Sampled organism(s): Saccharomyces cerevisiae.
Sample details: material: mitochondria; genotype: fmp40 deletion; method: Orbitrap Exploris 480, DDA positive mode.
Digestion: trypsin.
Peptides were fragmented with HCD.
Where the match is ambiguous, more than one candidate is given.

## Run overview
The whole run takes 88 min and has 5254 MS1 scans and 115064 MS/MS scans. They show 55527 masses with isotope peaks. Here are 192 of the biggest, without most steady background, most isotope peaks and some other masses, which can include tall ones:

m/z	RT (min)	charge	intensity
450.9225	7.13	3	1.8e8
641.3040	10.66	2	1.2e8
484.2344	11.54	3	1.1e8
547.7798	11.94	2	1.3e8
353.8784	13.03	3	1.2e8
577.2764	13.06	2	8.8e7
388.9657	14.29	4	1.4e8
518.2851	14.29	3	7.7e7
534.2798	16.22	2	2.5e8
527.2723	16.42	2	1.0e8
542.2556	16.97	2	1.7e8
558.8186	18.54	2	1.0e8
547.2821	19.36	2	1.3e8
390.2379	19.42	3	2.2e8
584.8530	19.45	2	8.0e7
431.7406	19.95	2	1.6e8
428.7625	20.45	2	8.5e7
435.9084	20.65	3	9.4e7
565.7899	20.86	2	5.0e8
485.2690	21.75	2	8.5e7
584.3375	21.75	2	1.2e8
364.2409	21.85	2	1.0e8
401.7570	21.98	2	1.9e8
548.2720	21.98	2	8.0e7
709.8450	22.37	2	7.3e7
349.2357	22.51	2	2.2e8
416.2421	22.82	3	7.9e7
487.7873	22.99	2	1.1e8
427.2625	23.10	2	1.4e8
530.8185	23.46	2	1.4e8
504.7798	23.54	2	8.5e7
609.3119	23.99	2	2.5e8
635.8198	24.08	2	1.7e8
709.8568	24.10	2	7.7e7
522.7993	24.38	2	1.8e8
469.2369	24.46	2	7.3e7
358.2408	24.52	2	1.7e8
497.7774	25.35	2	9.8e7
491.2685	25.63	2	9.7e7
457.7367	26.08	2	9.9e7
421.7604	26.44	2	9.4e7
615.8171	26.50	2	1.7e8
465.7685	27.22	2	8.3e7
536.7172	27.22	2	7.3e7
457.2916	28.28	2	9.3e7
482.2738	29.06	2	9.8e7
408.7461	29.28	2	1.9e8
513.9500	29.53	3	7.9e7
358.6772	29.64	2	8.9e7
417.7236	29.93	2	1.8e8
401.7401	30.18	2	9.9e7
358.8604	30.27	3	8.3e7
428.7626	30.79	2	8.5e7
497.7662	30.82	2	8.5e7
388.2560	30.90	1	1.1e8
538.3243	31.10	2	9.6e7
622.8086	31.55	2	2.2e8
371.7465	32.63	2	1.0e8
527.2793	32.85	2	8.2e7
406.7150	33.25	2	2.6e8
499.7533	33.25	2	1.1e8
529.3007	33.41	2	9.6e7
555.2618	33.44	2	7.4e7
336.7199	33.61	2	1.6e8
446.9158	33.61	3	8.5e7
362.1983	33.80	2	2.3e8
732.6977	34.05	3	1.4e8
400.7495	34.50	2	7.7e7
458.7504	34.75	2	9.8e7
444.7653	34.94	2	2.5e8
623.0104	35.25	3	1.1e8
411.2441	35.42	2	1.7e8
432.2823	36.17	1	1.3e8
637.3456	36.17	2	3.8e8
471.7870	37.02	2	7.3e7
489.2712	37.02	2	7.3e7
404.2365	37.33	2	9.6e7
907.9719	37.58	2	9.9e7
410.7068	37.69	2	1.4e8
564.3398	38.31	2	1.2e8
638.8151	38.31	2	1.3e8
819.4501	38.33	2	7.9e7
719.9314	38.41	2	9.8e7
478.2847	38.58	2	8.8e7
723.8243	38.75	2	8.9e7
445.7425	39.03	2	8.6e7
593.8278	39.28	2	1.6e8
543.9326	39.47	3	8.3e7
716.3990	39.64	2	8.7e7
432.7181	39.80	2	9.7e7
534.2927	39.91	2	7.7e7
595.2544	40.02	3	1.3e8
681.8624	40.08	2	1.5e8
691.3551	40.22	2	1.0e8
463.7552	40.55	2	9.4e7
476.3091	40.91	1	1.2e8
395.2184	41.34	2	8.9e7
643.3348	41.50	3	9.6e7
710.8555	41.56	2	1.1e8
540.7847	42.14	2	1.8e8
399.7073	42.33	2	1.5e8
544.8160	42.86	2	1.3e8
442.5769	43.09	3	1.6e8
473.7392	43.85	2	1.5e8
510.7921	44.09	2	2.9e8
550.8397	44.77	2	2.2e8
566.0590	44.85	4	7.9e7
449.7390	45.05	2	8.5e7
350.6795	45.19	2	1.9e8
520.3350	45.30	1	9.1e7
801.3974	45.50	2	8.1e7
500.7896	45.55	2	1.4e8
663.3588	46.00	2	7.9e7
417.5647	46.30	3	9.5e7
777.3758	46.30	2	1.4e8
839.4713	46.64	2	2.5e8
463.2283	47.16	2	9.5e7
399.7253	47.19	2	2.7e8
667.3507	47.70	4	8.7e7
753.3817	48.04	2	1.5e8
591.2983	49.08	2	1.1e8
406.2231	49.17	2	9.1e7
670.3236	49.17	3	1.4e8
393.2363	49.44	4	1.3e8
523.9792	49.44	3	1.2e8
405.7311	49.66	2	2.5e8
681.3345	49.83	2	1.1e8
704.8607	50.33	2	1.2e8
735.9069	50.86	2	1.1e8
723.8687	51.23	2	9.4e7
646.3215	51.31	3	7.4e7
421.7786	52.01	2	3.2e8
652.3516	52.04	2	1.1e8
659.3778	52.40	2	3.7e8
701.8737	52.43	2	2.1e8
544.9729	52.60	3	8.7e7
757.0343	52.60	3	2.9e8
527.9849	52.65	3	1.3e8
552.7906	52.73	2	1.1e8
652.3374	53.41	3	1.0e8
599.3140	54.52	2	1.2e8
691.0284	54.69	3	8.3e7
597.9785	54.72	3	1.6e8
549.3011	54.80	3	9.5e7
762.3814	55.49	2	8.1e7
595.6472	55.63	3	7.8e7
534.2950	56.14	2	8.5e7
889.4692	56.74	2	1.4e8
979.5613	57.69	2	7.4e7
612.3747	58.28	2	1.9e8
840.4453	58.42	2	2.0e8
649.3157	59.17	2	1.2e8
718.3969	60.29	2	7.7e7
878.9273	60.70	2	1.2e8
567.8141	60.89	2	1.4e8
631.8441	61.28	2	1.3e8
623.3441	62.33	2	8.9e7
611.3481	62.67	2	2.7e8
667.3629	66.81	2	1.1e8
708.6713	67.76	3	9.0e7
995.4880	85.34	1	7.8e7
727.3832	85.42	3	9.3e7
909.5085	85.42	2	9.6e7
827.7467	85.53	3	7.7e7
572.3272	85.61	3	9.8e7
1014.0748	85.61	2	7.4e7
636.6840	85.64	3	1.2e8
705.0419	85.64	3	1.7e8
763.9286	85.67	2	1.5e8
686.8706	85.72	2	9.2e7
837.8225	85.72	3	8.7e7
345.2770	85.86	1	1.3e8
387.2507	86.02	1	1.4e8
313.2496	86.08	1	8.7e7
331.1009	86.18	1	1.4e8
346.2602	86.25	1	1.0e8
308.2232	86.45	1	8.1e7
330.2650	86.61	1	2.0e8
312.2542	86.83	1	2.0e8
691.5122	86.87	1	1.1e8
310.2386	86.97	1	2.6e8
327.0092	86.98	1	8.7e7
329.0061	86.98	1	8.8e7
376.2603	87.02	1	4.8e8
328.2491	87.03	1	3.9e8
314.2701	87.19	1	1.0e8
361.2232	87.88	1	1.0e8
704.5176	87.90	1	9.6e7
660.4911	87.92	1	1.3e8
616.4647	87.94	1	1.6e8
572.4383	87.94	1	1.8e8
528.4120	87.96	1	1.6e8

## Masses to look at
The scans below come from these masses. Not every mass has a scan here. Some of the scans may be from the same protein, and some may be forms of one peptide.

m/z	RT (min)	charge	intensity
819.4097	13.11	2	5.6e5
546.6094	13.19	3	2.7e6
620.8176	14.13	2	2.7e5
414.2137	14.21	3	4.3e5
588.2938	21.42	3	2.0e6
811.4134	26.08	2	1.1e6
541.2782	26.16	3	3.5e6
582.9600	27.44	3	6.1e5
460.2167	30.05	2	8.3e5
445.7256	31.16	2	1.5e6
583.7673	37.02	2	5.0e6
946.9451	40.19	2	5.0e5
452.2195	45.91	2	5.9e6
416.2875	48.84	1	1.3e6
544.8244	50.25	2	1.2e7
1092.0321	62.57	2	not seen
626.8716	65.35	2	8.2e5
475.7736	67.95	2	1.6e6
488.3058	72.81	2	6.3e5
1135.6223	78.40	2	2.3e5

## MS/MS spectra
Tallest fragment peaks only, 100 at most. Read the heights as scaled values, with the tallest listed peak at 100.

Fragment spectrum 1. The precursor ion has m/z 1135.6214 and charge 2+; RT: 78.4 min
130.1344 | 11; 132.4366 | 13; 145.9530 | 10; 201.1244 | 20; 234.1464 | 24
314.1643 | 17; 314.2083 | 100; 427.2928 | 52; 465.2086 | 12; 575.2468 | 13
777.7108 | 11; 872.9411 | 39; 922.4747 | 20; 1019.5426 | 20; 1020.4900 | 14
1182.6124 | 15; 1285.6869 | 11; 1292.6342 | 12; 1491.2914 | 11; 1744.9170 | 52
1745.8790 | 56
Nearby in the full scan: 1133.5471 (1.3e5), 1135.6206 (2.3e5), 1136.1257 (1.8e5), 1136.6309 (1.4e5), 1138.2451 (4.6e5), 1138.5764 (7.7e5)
Proposed sequence: SIILVPTHELVDQVYETVSK
Reliability: probable, 90%
Protein: ATP-dependent RNA helicase MRH4, mitochondrial (MRH4, P53166)
Ions assigned:
234.1464 y2
872.9411 y15^2
922.4747 y16^2
201.1244 b2
314.2083 b3
427.2928 b4
465.2086 internal PTHE

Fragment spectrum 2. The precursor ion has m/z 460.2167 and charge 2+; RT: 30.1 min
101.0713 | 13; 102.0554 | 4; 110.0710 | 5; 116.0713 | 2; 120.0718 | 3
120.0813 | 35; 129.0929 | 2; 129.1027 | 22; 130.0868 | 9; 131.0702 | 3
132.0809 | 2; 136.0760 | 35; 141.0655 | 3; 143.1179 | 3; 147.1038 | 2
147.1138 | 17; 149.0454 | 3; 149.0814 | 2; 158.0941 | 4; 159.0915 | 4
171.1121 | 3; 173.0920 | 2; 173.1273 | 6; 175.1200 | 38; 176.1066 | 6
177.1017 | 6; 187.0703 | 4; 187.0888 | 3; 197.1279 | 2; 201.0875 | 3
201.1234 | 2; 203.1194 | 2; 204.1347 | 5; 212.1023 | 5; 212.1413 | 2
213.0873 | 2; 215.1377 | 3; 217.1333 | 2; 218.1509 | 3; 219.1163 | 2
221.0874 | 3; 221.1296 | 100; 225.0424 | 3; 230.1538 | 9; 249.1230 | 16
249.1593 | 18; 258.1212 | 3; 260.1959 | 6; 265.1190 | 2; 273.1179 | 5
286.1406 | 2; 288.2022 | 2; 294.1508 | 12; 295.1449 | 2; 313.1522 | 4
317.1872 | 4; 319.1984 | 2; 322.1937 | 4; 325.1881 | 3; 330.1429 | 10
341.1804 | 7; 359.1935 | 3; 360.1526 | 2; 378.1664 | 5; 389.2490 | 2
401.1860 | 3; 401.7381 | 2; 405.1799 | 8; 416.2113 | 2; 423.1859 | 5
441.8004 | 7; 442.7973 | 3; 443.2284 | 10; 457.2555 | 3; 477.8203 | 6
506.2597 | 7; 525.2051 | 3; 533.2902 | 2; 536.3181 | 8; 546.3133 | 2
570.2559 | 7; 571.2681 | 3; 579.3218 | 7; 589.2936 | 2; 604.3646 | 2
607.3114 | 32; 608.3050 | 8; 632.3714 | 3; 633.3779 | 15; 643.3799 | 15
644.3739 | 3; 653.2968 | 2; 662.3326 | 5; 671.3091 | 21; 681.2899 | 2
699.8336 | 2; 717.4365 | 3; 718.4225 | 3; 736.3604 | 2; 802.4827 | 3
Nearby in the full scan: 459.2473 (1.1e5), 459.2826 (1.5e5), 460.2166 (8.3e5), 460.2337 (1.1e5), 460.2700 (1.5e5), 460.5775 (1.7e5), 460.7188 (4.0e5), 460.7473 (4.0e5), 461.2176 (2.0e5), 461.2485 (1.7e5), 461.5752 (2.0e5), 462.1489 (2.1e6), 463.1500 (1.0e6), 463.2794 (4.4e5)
Proposed sequence: TFTFEM[Oxidation]K
Reliability: secure, 99%
Protein: Large ribosomal subunit protein uL11m (MRPL19, P53875)
Ions assigned:
147.1138 y1
294.1508 y2
423.1859 y3
570.2559 y4
671.3091 y5
249.1230 b2
129.1027 y1-H2O
130.0868 y1-NH3
359.1935 y3-CH4SO
405.1799 y3-H2O
506.2597 y4-CH4SO
607.3114 y5-CH4SO
653.2968 y5-H2O
401.1860 y6-NH3^2
221.1296 a2
360.1526 internal TFE-H2O
378.1664 internal TFE
525.2051 internal TFEM[Oxidation]
102.0554 immonium E
120.0813 immonium F

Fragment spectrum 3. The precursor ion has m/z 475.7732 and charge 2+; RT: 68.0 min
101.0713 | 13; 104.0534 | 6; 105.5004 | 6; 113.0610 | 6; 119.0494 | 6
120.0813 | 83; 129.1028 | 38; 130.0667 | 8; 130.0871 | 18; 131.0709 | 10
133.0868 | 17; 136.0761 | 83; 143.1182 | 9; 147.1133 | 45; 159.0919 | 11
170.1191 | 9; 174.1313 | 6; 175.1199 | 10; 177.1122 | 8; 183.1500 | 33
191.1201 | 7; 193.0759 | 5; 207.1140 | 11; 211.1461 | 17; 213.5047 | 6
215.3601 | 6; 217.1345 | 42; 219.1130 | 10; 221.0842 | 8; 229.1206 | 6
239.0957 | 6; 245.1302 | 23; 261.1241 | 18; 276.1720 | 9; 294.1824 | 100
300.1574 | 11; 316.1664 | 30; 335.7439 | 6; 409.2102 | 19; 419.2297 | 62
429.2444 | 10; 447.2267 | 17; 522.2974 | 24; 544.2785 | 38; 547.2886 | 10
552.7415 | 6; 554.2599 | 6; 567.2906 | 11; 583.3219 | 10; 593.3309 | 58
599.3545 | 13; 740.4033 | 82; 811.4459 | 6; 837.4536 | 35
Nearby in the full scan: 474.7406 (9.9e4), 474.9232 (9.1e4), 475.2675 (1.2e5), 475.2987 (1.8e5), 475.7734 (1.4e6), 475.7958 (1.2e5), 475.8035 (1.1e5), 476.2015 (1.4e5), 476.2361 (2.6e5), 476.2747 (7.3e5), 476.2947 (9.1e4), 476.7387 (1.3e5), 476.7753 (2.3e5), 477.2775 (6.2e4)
Proposed sequence: LPFALDFK
Reliability: secure, 99%
Protein: ATP-dependent RNA helicase MRH4, mitochondrial (MRH4, P53166)
Ions assigned:
147.1133 y1
294.1824 y2
409.2102 y3
522.2974 y4
593.3309 y5
740.4033 y6
837.4536 y7
419.2297 y7^2
211.1461 b2
129.1028 y1-H2O
130.0871 y1-NH3
276.1720 y2-H2O
183.1500 a2
191.1201 internal FA-CO
217.1345 internal PF-CO
219.1130 internal FA
229.1206 internal LD
245.1302 internal PF
300.1574 internal ALD
316.1664 internal PFA
447.2267 internal FALD
544.2785 internal PFALD
120.0813 immonium F

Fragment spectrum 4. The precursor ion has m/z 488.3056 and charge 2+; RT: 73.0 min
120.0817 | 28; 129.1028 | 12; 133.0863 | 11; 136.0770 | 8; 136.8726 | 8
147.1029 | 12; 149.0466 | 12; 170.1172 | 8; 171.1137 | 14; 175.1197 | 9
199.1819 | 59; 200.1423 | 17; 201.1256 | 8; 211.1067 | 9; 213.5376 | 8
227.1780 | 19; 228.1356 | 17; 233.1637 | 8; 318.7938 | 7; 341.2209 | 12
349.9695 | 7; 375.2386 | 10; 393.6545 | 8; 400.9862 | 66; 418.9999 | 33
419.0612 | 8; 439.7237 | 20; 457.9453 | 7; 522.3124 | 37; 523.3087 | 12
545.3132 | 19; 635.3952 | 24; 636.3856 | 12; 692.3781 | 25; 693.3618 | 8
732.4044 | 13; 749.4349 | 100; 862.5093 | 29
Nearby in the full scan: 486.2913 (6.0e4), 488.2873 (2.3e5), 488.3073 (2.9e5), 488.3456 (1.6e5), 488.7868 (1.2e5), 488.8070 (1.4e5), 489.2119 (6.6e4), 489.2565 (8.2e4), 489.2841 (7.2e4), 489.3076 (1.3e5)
Proposed sequence: LLNLFSIR
Reliability: secure, 99%
Protein: ATP-dependent RNA helicase MRH4, mitochondrial (MRH4, P53166)
Ions assigned:
175.1197 y1
375.2386 y3
522.3124 y4
635.3952 y5
749.4349 y6
862.5093 y7
227.1780 b2
341.2209 b3
732.4044 y6-NH3
199.1819 a2
200.1423 internal LN-CO
201.1256 internal SI
228.1356 internal LN
120.0817 immonium F

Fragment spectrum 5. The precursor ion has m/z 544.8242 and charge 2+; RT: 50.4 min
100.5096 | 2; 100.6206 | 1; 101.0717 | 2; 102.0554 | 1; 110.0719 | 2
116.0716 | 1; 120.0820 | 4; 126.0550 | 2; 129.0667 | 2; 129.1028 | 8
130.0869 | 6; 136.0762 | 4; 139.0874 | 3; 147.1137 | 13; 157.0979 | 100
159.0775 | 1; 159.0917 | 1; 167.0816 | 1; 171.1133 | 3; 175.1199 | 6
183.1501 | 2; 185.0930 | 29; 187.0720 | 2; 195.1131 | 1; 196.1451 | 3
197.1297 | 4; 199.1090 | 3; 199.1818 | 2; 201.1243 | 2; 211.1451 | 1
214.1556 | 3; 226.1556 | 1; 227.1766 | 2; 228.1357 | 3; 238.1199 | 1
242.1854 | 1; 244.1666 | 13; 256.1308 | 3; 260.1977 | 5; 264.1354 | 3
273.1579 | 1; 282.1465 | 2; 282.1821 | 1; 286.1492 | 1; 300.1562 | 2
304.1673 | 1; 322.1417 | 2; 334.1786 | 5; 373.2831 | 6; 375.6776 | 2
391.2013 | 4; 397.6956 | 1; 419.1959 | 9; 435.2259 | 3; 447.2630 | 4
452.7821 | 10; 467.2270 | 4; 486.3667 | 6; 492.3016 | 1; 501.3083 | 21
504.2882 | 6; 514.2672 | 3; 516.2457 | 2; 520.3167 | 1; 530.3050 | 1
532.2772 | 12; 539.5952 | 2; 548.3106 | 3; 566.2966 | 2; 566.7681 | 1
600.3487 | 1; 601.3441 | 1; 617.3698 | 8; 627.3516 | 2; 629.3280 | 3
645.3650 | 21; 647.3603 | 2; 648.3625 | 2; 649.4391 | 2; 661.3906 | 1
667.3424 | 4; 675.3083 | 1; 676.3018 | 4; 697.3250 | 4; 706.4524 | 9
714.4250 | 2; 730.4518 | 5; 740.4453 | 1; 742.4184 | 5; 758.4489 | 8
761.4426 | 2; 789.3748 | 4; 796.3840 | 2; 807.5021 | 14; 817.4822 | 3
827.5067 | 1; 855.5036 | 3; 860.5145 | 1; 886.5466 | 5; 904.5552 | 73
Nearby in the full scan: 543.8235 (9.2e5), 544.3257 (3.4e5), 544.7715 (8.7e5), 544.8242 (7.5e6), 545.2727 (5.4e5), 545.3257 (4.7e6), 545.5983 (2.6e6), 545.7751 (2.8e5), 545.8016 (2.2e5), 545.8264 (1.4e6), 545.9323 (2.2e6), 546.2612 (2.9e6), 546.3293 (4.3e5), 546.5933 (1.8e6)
Proposed sequence: SPPTGYLLLK
Reliability: secure, 99%
Protein: Large ribosomal subunit protein uL11m (MRPL19, P53875)
Ions assigned:
147.1137 y1
260.1977 y2
373.2831 y3
486.3667 y4
706.4524 y6
807.5021 y7
904.5552 y8
452.7821 y8^2
501.3083 y9^2
185.0930 b2
282.1465 b3
129.1028 y1-H2O
130.0869 y1-NH3
242.1854 y2-H2O
886.5466 y8-H2O
492.3016 y9-H2O^2
167.0816 b2-H2O
264.1354 b3-H2O
157.0979 a2
159.0775 internal TG
171.1133 internal PT-CO
195.1131 internal PP
199.1090 internal PT
199.1818 internal LL-CO
227.1766 internal LL
238.1199 internal PTG-H2O
256.1308 internal PTG
322.1417 internal TGY
334.1786 internal GYL
419.1959 internal PTGY
435.2259 internal TGYL
447.2630 internal GYLL
516.2457 internal PPTGY
532.2772 internal PTGYL
645.3650 internal PTGYLL
136.0762 immonium Y

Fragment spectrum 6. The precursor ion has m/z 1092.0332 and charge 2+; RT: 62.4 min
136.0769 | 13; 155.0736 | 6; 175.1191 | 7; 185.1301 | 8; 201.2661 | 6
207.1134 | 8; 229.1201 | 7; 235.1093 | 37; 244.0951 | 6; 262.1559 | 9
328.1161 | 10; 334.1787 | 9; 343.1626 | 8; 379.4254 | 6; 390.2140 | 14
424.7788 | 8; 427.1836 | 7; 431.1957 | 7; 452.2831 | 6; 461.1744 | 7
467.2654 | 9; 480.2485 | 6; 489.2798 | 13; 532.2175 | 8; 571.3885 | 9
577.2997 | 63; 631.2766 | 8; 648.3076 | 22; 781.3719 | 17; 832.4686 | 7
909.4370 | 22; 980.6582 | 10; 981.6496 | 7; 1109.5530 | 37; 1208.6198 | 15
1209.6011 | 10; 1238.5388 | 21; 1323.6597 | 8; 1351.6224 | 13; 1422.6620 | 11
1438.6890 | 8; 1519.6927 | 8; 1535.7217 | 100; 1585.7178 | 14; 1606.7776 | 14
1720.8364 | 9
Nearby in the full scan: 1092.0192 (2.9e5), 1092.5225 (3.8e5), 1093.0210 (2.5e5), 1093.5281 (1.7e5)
Proposed sequence: ALAQTLYAISNDDTEPGFEK
Reliability: probable, 90%
Protein: ATP-dependent RNA helicase MRH4, mitochondrial (MRH4, P53166)
Ions assigned:
480.2485 y4
577.2997 y5
1238.5388 y11
1351.6224 y12
1422.6620 y13
1585.7178 y14
185.1301 b2
832.4686 b8
1606.7776 b15
467.2654 b5-H2O
431.1957 internal EPGF
136.0769 immonium Y

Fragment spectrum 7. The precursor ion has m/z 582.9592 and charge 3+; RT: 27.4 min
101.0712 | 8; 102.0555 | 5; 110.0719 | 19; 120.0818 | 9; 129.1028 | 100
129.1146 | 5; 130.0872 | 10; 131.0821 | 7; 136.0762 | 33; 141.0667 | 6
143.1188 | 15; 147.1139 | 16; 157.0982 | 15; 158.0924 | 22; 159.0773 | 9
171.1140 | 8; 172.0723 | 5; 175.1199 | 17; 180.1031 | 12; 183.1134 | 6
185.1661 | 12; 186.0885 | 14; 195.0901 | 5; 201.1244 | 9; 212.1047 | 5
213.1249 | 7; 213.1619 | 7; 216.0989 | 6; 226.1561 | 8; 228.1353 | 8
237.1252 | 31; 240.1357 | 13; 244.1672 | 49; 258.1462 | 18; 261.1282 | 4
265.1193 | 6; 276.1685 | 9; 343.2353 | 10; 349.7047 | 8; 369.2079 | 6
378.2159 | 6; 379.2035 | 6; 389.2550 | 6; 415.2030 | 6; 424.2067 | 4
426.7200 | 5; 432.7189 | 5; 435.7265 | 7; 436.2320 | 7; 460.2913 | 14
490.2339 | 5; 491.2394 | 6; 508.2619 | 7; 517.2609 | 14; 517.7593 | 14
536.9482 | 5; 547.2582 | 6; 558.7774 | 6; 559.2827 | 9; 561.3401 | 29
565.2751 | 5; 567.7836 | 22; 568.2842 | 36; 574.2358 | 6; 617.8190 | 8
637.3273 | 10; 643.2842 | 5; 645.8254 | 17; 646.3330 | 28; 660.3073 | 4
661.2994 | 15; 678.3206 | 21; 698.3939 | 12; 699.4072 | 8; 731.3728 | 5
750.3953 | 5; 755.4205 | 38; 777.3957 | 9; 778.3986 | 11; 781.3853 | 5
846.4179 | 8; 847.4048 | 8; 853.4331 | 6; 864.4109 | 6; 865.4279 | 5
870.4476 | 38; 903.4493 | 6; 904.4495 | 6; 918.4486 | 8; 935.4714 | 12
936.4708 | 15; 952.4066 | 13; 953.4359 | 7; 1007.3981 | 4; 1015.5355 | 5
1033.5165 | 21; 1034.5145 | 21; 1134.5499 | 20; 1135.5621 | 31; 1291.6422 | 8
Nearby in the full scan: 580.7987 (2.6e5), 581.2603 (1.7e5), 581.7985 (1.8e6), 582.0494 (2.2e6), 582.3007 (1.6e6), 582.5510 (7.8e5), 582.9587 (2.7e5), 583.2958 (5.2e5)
Proposed sequence: NATGMKEDETDIVVPK
Reliability: probable, 90%
Protein: Inner membrane assembly complex subunit 22 (INA22, P40576)
Ions assigned:
147.1139 y1
244.1672 y2
343.2353 y3
1015.5355 y9
781.3853 y14^2
186.0885 b2
129.1028 y1-H2O
130.0872 y1-NH3
226.1561 y2-H2O
158.0924 a2
102.0555 immonium E

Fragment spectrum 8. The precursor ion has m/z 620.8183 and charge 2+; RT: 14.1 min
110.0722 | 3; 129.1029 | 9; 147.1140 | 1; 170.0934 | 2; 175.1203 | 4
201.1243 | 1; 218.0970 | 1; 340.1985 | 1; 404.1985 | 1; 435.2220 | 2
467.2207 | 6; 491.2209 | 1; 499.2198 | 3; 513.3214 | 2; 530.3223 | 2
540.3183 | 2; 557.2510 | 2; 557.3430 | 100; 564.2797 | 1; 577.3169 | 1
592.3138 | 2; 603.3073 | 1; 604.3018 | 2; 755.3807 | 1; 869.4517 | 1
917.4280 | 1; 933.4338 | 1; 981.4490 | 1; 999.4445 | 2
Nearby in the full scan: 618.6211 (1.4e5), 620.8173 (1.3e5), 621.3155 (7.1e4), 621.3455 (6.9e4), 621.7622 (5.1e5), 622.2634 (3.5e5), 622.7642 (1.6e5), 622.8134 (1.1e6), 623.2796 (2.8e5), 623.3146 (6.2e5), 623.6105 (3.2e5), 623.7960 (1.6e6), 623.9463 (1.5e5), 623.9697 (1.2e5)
Proposed sequence: LKEDYPQYGK
Reliability: probable, 90%
Protein: Uncharacterized protein YMR130W (YMR130W, Q04223)
Ions assigned:
147.1140 y1
592.3138 y5
755.3807 y6
999.4445 y8
564.2797 y9^2
129.1029 y1-H2O
981.4490 y8-H2O
491.2209 y8-H2O^2

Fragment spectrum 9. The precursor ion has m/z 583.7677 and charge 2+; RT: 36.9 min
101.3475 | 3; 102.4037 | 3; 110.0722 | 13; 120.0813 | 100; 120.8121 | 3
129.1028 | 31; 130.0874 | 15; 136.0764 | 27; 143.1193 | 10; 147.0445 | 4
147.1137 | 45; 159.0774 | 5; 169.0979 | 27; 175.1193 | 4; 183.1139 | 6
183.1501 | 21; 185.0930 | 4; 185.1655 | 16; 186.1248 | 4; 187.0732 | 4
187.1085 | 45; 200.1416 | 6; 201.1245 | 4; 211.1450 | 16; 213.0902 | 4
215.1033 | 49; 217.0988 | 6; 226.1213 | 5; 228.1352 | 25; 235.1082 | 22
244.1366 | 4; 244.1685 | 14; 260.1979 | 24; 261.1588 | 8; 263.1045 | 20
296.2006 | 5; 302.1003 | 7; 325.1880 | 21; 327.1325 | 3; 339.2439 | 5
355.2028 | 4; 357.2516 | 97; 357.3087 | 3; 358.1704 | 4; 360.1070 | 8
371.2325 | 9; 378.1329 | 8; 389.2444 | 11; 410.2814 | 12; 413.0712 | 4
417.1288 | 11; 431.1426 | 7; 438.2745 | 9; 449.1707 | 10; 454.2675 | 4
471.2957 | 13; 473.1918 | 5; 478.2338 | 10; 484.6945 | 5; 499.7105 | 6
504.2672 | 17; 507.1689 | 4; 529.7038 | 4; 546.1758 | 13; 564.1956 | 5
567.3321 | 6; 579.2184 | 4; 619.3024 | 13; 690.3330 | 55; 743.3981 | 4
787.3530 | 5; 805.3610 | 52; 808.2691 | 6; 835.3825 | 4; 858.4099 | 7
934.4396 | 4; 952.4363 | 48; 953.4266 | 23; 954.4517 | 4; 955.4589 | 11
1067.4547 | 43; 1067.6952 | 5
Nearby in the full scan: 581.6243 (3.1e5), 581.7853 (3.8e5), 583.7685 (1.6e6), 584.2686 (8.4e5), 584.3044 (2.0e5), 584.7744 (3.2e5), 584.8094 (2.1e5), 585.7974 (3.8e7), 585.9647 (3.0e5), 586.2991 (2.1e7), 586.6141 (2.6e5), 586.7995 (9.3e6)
Proposed sequence: VDFDADDELK
Reliability: secure, 99%
Protein: Inner membrane assembly complex subunit 22 (INA22, P40576)
Ions assigned:
147.1137 y1
260.1979 y2
389.2444 y3
504.2672 y4
619.3024 y5
690.3330 y6
805.3610 y7
952.4363 y8
1067.4547 y9
215.1033 b2
129.1028 y1-H2O
130.0874 y1-NH3
371.2325 y3-H2O
787.3530 y7-H2O
187.1085 a2
159.0774 internal DA-CO
187.0732 internal DA
235.1082 internal DF-CO
263.1045 internal DF
302.1003 internal DAD
360.1070 internal DDE
378.1329 internal DFD
417.1288 internal DADD
431.1426 internal ADDE
449.1707 internal DFDA
473.1918 internal DDEL
120.0813 immonium F

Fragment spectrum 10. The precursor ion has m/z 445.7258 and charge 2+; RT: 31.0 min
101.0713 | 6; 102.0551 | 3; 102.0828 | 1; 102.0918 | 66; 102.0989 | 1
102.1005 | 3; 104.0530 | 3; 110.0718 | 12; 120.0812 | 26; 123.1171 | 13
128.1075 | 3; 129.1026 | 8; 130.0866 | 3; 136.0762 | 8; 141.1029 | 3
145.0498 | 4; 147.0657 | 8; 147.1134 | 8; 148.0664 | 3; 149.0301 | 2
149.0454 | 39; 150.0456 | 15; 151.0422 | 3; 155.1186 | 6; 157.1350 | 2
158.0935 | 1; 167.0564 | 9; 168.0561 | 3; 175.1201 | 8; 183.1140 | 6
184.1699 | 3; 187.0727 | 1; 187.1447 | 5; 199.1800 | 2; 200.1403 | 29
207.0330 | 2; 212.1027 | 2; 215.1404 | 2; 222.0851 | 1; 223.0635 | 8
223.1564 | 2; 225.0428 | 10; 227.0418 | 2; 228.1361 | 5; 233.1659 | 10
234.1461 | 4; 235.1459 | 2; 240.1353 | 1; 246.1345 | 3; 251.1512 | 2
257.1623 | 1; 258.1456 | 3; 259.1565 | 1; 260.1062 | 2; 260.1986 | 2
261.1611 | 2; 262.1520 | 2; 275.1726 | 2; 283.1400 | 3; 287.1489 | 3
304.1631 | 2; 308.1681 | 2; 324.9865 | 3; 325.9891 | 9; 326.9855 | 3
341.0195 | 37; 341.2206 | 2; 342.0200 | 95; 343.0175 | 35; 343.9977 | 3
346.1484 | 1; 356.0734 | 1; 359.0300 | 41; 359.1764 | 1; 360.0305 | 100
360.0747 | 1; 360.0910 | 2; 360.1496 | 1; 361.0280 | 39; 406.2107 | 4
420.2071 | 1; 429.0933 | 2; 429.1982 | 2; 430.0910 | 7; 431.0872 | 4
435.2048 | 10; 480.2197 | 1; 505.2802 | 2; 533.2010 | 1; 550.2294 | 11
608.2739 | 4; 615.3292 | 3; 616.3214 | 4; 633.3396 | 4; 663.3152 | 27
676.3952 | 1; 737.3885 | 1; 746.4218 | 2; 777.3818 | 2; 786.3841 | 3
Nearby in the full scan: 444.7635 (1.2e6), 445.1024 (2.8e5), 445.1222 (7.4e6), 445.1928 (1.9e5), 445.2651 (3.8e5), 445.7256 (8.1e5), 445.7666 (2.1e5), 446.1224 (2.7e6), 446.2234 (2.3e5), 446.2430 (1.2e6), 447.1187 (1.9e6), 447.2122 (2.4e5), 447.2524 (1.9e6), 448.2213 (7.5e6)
Proposed sequence: NIIDMER
Reliability: outside chance, 35%
Protein: Inner membrane assembly complex subunit 22 (INA22, P40576), if the peptide is right
Ions assigned:
175.1201 y1
304.1631 y2
435.2048 y3
550.2294 y4
663.3152 y5
228.1361 b2
341.2206 b3
158.0935 y1-NH3
533.2010 y4-NH3
200.1403 a2
102.0551 immonium E
104.0530 immonium M

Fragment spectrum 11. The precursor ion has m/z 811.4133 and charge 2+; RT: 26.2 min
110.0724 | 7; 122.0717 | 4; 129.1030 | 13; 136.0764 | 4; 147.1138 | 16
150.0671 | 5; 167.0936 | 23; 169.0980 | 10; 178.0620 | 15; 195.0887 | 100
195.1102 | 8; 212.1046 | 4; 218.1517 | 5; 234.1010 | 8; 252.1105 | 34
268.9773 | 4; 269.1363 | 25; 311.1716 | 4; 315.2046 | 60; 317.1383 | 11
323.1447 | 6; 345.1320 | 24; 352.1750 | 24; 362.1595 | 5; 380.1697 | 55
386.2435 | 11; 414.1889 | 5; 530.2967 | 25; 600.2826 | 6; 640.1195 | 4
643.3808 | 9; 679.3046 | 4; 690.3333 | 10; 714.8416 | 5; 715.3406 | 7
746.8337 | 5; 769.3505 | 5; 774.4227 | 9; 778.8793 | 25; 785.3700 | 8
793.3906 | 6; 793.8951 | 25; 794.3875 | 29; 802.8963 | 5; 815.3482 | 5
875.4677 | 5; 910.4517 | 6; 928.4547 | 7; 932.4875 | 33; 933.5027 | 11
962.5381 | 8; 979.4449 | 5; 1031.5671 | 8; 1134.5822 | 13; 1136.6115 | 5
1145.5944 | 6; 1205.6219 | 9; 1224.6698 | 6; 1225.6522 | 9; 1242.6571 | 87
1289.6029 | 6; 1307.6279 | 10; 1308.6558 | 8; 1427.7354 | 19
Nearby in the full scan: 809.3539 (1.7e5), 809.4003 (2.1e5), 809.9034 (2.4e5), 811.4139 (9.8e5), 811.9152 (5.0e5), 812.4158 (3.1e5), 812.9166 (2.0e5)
Proposed sequence: GHGQPNVGTMLGSAPAK
Reliability: secure, 99%
Protein: Large ribosomal subunit protein uL11m (MRPL19, P53875)
Ions assigned:
147.1138 y1
218.1517 y2
315.2046 y3
386.2435 y4
530.2967 y6
643.3808 y7
774.4227 y8
875.4677 y9
932.4875 y10
1031.5671 y11
1145.5944 y12
1242.6571 y13
1427.7354 y15
195.0887 b2
252.1105 b3
380.1697 b4
690.3333 b7
979.4449 b10
1307.6279 b14
129.1030 y1-H2O
234.1010 b3-H2O
362.1595 b4-H2O
1289.6029 b14-H2O
167.0936 a2
352.1750 a4
802.8963 prec-NH3^2
169.0980 internal AP
212.1046 internal PN
311.1716 internal PNV
600.2826 internal PNVGTM
110.0724 immonium H

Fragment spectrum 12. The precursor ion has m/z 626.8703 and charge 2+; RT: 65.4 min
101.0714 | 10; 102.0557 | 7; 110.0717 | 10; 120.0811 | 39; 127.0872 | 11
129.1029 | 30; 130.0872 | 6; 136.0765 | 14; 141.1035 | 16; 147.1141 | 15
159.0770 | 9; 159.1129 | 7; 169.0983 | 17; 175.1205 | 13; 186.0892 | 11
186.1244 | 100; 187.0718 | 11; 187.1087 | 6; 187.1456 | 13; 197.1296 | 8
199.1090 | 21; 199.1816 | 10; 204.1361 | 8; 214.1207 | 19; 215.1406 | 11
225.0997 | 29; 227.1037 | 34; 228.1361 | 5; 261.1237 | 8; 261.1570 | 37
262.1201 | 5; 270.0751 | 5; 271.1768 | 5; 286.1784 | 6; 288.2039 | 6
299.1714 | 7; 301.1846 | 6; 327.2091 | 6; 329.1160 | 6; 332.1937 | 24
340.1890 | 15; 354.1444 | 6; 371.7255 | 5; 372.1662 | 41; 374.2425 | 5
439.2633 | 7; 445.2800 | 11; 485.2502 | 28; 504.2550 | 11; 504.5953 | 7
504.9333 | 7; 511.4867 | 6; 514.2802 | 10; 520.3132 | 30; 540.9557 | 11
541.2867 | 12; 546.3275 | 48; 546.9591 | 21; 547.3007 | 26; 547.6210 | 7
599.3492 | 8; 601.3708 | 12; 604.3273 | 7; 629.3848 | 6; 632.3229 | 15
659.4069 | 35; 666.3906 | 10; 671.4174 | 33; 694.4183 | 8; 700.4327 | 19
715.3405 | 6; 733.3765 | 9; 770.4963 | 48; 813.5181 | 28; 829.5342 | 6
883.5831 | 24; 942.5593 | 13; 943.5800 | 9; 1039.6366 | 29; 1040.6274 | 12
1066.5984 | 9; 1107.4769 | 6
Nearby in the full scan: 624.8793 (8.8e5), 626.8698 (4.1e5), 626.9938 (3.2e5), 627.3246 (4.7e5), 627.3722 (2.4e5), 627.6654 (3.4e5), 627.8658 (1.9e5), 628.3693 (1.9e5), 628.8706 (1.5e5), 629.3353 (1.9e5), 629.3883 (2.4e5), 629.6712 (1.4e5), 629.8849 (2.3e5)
Proposed sequence: NVPEIVNLLNK
Reliability: secure, 99%
Protein: ATP-dependent RNA helicase MRH4, mitochondrial (MRH4, P53166)
Ions assigned:
147.1141 y1
261.1570 y2
374.2425 y3
601.3708 y5
301.1846 y5^2
700.4327 y6
813.5181 y7
942.5593 y8
520.3132 y9^2
214.1207 b2
129.1029 y1-H2O
130.0872 y1-NH3
186.1244 a2
340.1890 internal PEI
102.0557 immonium E

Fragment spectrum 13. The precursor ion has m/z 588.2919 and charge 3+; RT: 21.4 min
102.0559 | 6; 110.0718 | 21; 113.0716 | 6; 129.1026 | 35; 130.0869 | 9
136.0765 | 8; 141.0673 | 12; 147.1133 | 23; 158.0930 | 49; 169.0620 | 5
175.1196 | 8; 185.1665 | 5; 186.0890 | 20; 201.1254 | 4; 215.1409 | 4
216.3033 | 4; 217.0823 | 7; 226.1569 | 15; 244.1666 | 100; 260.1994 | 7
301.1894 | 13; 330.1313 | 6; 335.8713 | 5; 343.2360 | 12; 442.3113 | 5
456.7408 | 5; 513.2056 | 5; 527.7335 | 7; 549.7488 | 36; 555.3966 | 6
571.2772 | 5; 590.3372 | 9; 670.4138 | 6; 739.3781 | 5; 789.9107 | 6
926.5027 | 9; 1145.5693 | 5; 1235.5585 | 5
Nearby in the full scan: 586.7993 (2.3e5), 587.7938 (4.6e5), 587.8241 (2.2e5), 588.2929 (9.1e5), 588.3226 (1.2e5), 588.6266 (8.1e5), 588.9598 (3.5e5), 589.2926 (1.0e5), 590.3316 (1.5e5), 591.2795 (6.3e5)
Relative to scan 7, the neutral mass is about 16.00 Da heavier. Shared peaks include scan 7's b2, y1, y2 and y3.
Proposed sequence: NATGM[Oxidation]KEDETDIVVPK
Reliability: probable, 90%
Protein: Inner membrane assembly complex subunit 22 (INA22, P40576)
Ions assigned:
147.1133 y1
244.1666 y2
343.2360 y3
442.3113 y4
555.3966 y5
670.4138 y6
186.0890 b2
129.1026 y1-H2O
130.0869 y1-NH3
226.1569 y2-H2O
169.0620 b2-NH3
158.0930 a2
217.0823 internal TD
102.0559 immonium E

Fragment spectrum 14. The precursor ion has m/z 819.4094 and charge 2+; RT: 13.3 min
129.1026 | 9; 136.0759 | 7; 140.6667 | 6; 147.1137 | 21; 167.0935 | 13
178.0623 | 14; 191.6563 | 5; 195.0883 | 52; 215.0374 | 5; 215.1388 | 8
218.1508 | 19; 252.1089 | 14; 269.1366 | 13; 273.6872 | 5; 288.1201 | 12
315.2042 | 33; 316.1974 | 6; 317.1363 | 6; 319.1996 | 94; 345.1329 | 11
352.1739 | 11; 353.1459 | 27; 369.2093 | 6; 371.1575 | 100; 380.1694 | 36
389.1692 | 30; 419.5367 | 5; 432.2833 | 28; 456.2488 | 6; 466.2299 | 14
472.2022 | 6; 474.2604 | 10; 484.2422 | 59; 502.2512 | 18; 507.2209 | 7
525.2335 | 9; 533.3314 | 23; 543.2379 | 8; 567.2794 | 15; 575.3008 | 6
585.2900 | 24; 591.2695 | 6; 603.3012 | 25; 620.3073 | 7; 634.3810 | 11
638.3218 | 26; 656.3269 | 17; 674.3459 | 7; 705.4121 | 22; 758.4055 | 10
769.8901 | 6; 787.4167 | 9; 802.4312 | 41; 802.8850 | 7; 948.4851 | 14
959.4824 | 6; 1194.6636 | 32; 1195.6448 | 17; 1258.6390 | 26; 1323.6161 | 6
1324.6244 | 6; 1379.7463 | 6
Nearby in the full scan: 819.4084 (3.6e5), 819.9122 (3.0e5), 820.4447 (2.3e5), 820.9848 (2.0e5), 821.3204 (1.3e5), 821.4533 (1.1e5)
Against scan 11, this peptide measures about 15.99 Da heavier. The peaks in common include that scan's b2, b3, b4, y1, y2 and y3. Shifted by that mass: that scan's b14 to 1323.6161, y10 to 948.4851.
Proposed sequence: GHGQPNVGTM[Oxidation]LGSAPAK
Reliability: secure, 99%
Protein: Large ribosomal subunit protein uL11m (MRPL19, P53875)
Ions assigned:
147.1137 y1
218.1508 y2
315.2042 y3
948.4851 y10
195.0883 b2
252.1089 b3
380.1694 b4
591.2695 b6
1323.6161 b14
129.1026 y1-H2O
456.2488 y5-NH3
466.2299 y10-NH3^2
167.0935 a2
352.1739 a4
1324.6244 b14+i

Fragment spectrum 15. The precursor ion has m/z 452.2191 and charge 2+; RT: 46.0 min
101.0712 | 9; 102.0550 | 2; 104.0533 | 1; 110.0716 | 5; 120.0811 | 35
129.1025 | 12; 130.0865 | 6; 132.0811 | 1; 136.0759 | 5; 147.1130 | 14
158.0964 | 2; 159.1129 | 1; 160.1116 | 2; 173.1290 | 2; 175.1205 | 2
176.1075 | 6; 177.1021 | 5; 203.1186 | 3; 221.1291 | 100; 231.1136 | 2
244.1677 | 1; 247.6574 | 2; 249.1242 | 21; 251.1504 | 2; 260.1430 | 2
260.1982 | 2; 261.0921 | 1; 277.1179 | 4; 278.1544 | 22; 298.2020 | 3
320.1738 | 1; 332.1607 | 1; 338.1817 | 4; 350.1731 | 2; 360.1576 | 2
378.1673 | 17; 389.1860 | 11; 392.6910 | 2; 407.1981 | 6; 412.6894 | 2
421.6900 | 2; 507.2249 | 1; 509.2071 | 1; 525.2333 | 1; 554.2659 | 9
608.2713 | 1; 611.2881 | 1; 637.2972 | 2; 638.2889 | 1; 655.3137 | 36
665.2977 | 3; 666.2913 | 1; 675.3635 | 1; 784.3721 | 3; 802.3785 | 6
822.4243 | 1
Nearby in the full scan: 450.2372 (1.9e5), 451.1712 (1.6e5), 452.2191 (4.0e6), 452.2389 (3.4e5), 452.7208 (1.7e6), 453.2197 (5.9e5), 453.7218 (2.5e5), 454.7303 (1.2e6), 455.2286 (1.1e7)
Compared with scan 2, the neutral mass is about 16.00 Da lighter. The peaks in common include scan 2's b2 and y1. Shifted by that mass: scan 2's y2 to 278.1544, y3 to 407.1981, y4 to 554.2659, y5 to 655.3137.
Proposed sequence: TFTFEMK
Reliability: secure, 99%
Protein: Large ribosomal subunit protein uL11m (MRPL19, P53875)
Ions assigned:
147.1130 y1
278.1544 y2
407.1981 y3
554.2659 y4
655.3137 y5
802.3785 y6
249.1242 b2
350.1731 b3
129.1025 y1-H2O
130.0865 y1-NH3
260.1430 y2-H2O
389.1860 y3-H2O
637.2972 y5-H2O
638.2889 y5-NH3
784.3721 y6-H2O
392.6910 y6-H2O^2
231.1136 b2-H2O
332.1607 b3-H2O
608.2713 b5-H2O
221.1291 a2
261.0921 internal EM
277.1179 internal FE
360.1576 internal TFE-H2O
378.1673 internal TFE
509.2071 internal TFEM
525.2333 internal FTFE
102.0550 immonium E
104.0533 immonium M
120.0811 immonium F

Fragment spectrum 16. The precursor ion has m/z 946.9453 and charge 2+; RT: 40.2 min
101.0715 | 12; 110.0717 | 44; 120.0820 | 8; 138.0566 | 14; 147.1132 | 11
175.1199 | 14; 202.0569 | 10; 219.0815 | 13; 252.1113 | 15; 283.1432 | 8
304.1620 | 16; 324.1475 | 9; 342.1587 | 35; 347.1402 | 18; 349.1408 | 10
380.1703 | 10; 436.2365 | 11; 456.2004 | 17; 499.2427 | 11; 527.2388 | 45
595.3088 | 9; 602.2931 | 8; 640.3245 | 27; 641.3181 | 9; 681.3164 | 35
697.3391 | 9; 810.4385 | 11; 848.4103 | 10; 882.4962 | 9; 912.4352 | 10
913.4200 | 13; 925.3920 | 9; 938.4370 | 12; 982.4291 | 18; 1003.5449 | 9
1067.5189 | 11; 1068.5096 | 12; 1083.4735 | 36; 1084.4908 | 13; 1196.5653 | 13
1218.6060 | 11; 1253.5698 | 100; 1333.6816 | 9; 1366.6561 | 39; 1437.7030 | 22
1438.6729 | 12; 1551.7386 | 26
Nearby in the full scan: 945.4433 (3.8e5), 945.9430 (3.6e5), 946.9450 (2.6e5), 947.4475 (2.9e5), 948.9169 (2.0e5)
Proposed sequence: FGHNAIGLTGEDTFEER
Reliability: secure, 99%
Protein: ATP-dependent RNA helicase MRH4, mitochondrial (MRH4, P53166)
Ions assigned:
175.1199 y1
304.1620 y2
681.3164 y5
925.3920 y7
982.4291 y8
1083.4735 y9
1196.5653 y10
1253.5698 y11
1366.6561 y12
1437.7030 y13
1551.7386 y14
342.1587 b3
456.2004 b4
527.2388 b5
640.3245 b6
697.3391 b7
810.4385 b8
324.1475 b3-H2O
499.2427 a5
938.4370 prec-NH3^2
252.1113 internal HN
380.1703 internal GHNA
110.0717 immonium H
120.0820 immonium F

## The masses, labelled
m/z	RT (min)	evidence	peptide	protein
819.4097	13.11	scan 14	GHGQPNVGTM[Oxidation]LGSAPAK	MRPL19
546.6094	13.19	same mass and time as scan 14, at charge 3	GHGQPNVGTM[Oxidation]LGSAPAK	MRPL19
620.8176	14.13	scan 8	LKEDYPQYGK	YMR130W
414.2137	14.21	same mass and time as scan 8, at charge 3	LKEDYPQYGK	YMR130W
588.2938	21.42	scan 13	NATGM[Oxidation]KEDETDIVVPK	INA22
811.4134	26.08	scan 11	GHGQPNVGTMLGSAPAK	MRPL19
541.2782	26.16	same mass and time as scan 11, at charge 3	GHGQPNVGTMLGSAPAK	MRPL19
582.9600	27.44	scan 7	NATGMKEDETDIVVPK	INA22
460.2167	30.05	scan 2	TFTFEM[Oxidation]K	MRPL19
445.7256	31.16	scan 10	NIIDMER (only a guess)	INA22, if the peptide is right
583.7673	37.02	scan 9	VDFDADDELK	INA22
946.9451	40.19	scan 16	FGHNAIGLTGEDTFEER	MRH4
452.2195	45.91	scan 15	TFTFEMK	MRPL19
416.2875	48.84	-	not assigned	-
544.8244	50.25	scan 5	SPPTGYLLLK	MRPL19
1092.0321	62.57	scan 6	ALAQTLYAISNDDTEPGFEK	MRH4
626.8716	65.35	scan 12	NVPEIVNLLNK	MRH4
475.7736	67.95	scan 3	LPFALDFK	MRH4
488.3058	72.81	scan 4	LLNLFSIR	MRH4
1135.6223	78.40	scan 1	SIILVPTHELVDQVYETVSK	MRH4

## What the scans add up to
- Scans 1, 3, 4, 6, 12 and 16: 6 peptides of ATP-dependent RNA helicase MRH4, mitochondrial (MRH4, P53166). These scans cover residues 204-223, 262-269, 347-354, 370-389, 400-410 and 412-428 of its 561 residues.
- Scans 2, 5, 11, 14 and 15: 3 peptides of Large ribosomal subunit protein uL11m (MRPL19, P53875). These scans cover residues 67-83 and 90-106 of its 158 residues.
- Scans 7, 9 and 13: 2 peptides of Inner membrane assembly complex subunit 22 (INA22, P40576). These scans cover residues 96-105 and 117-132 of its 216 residues. Scan 10 may belong here too.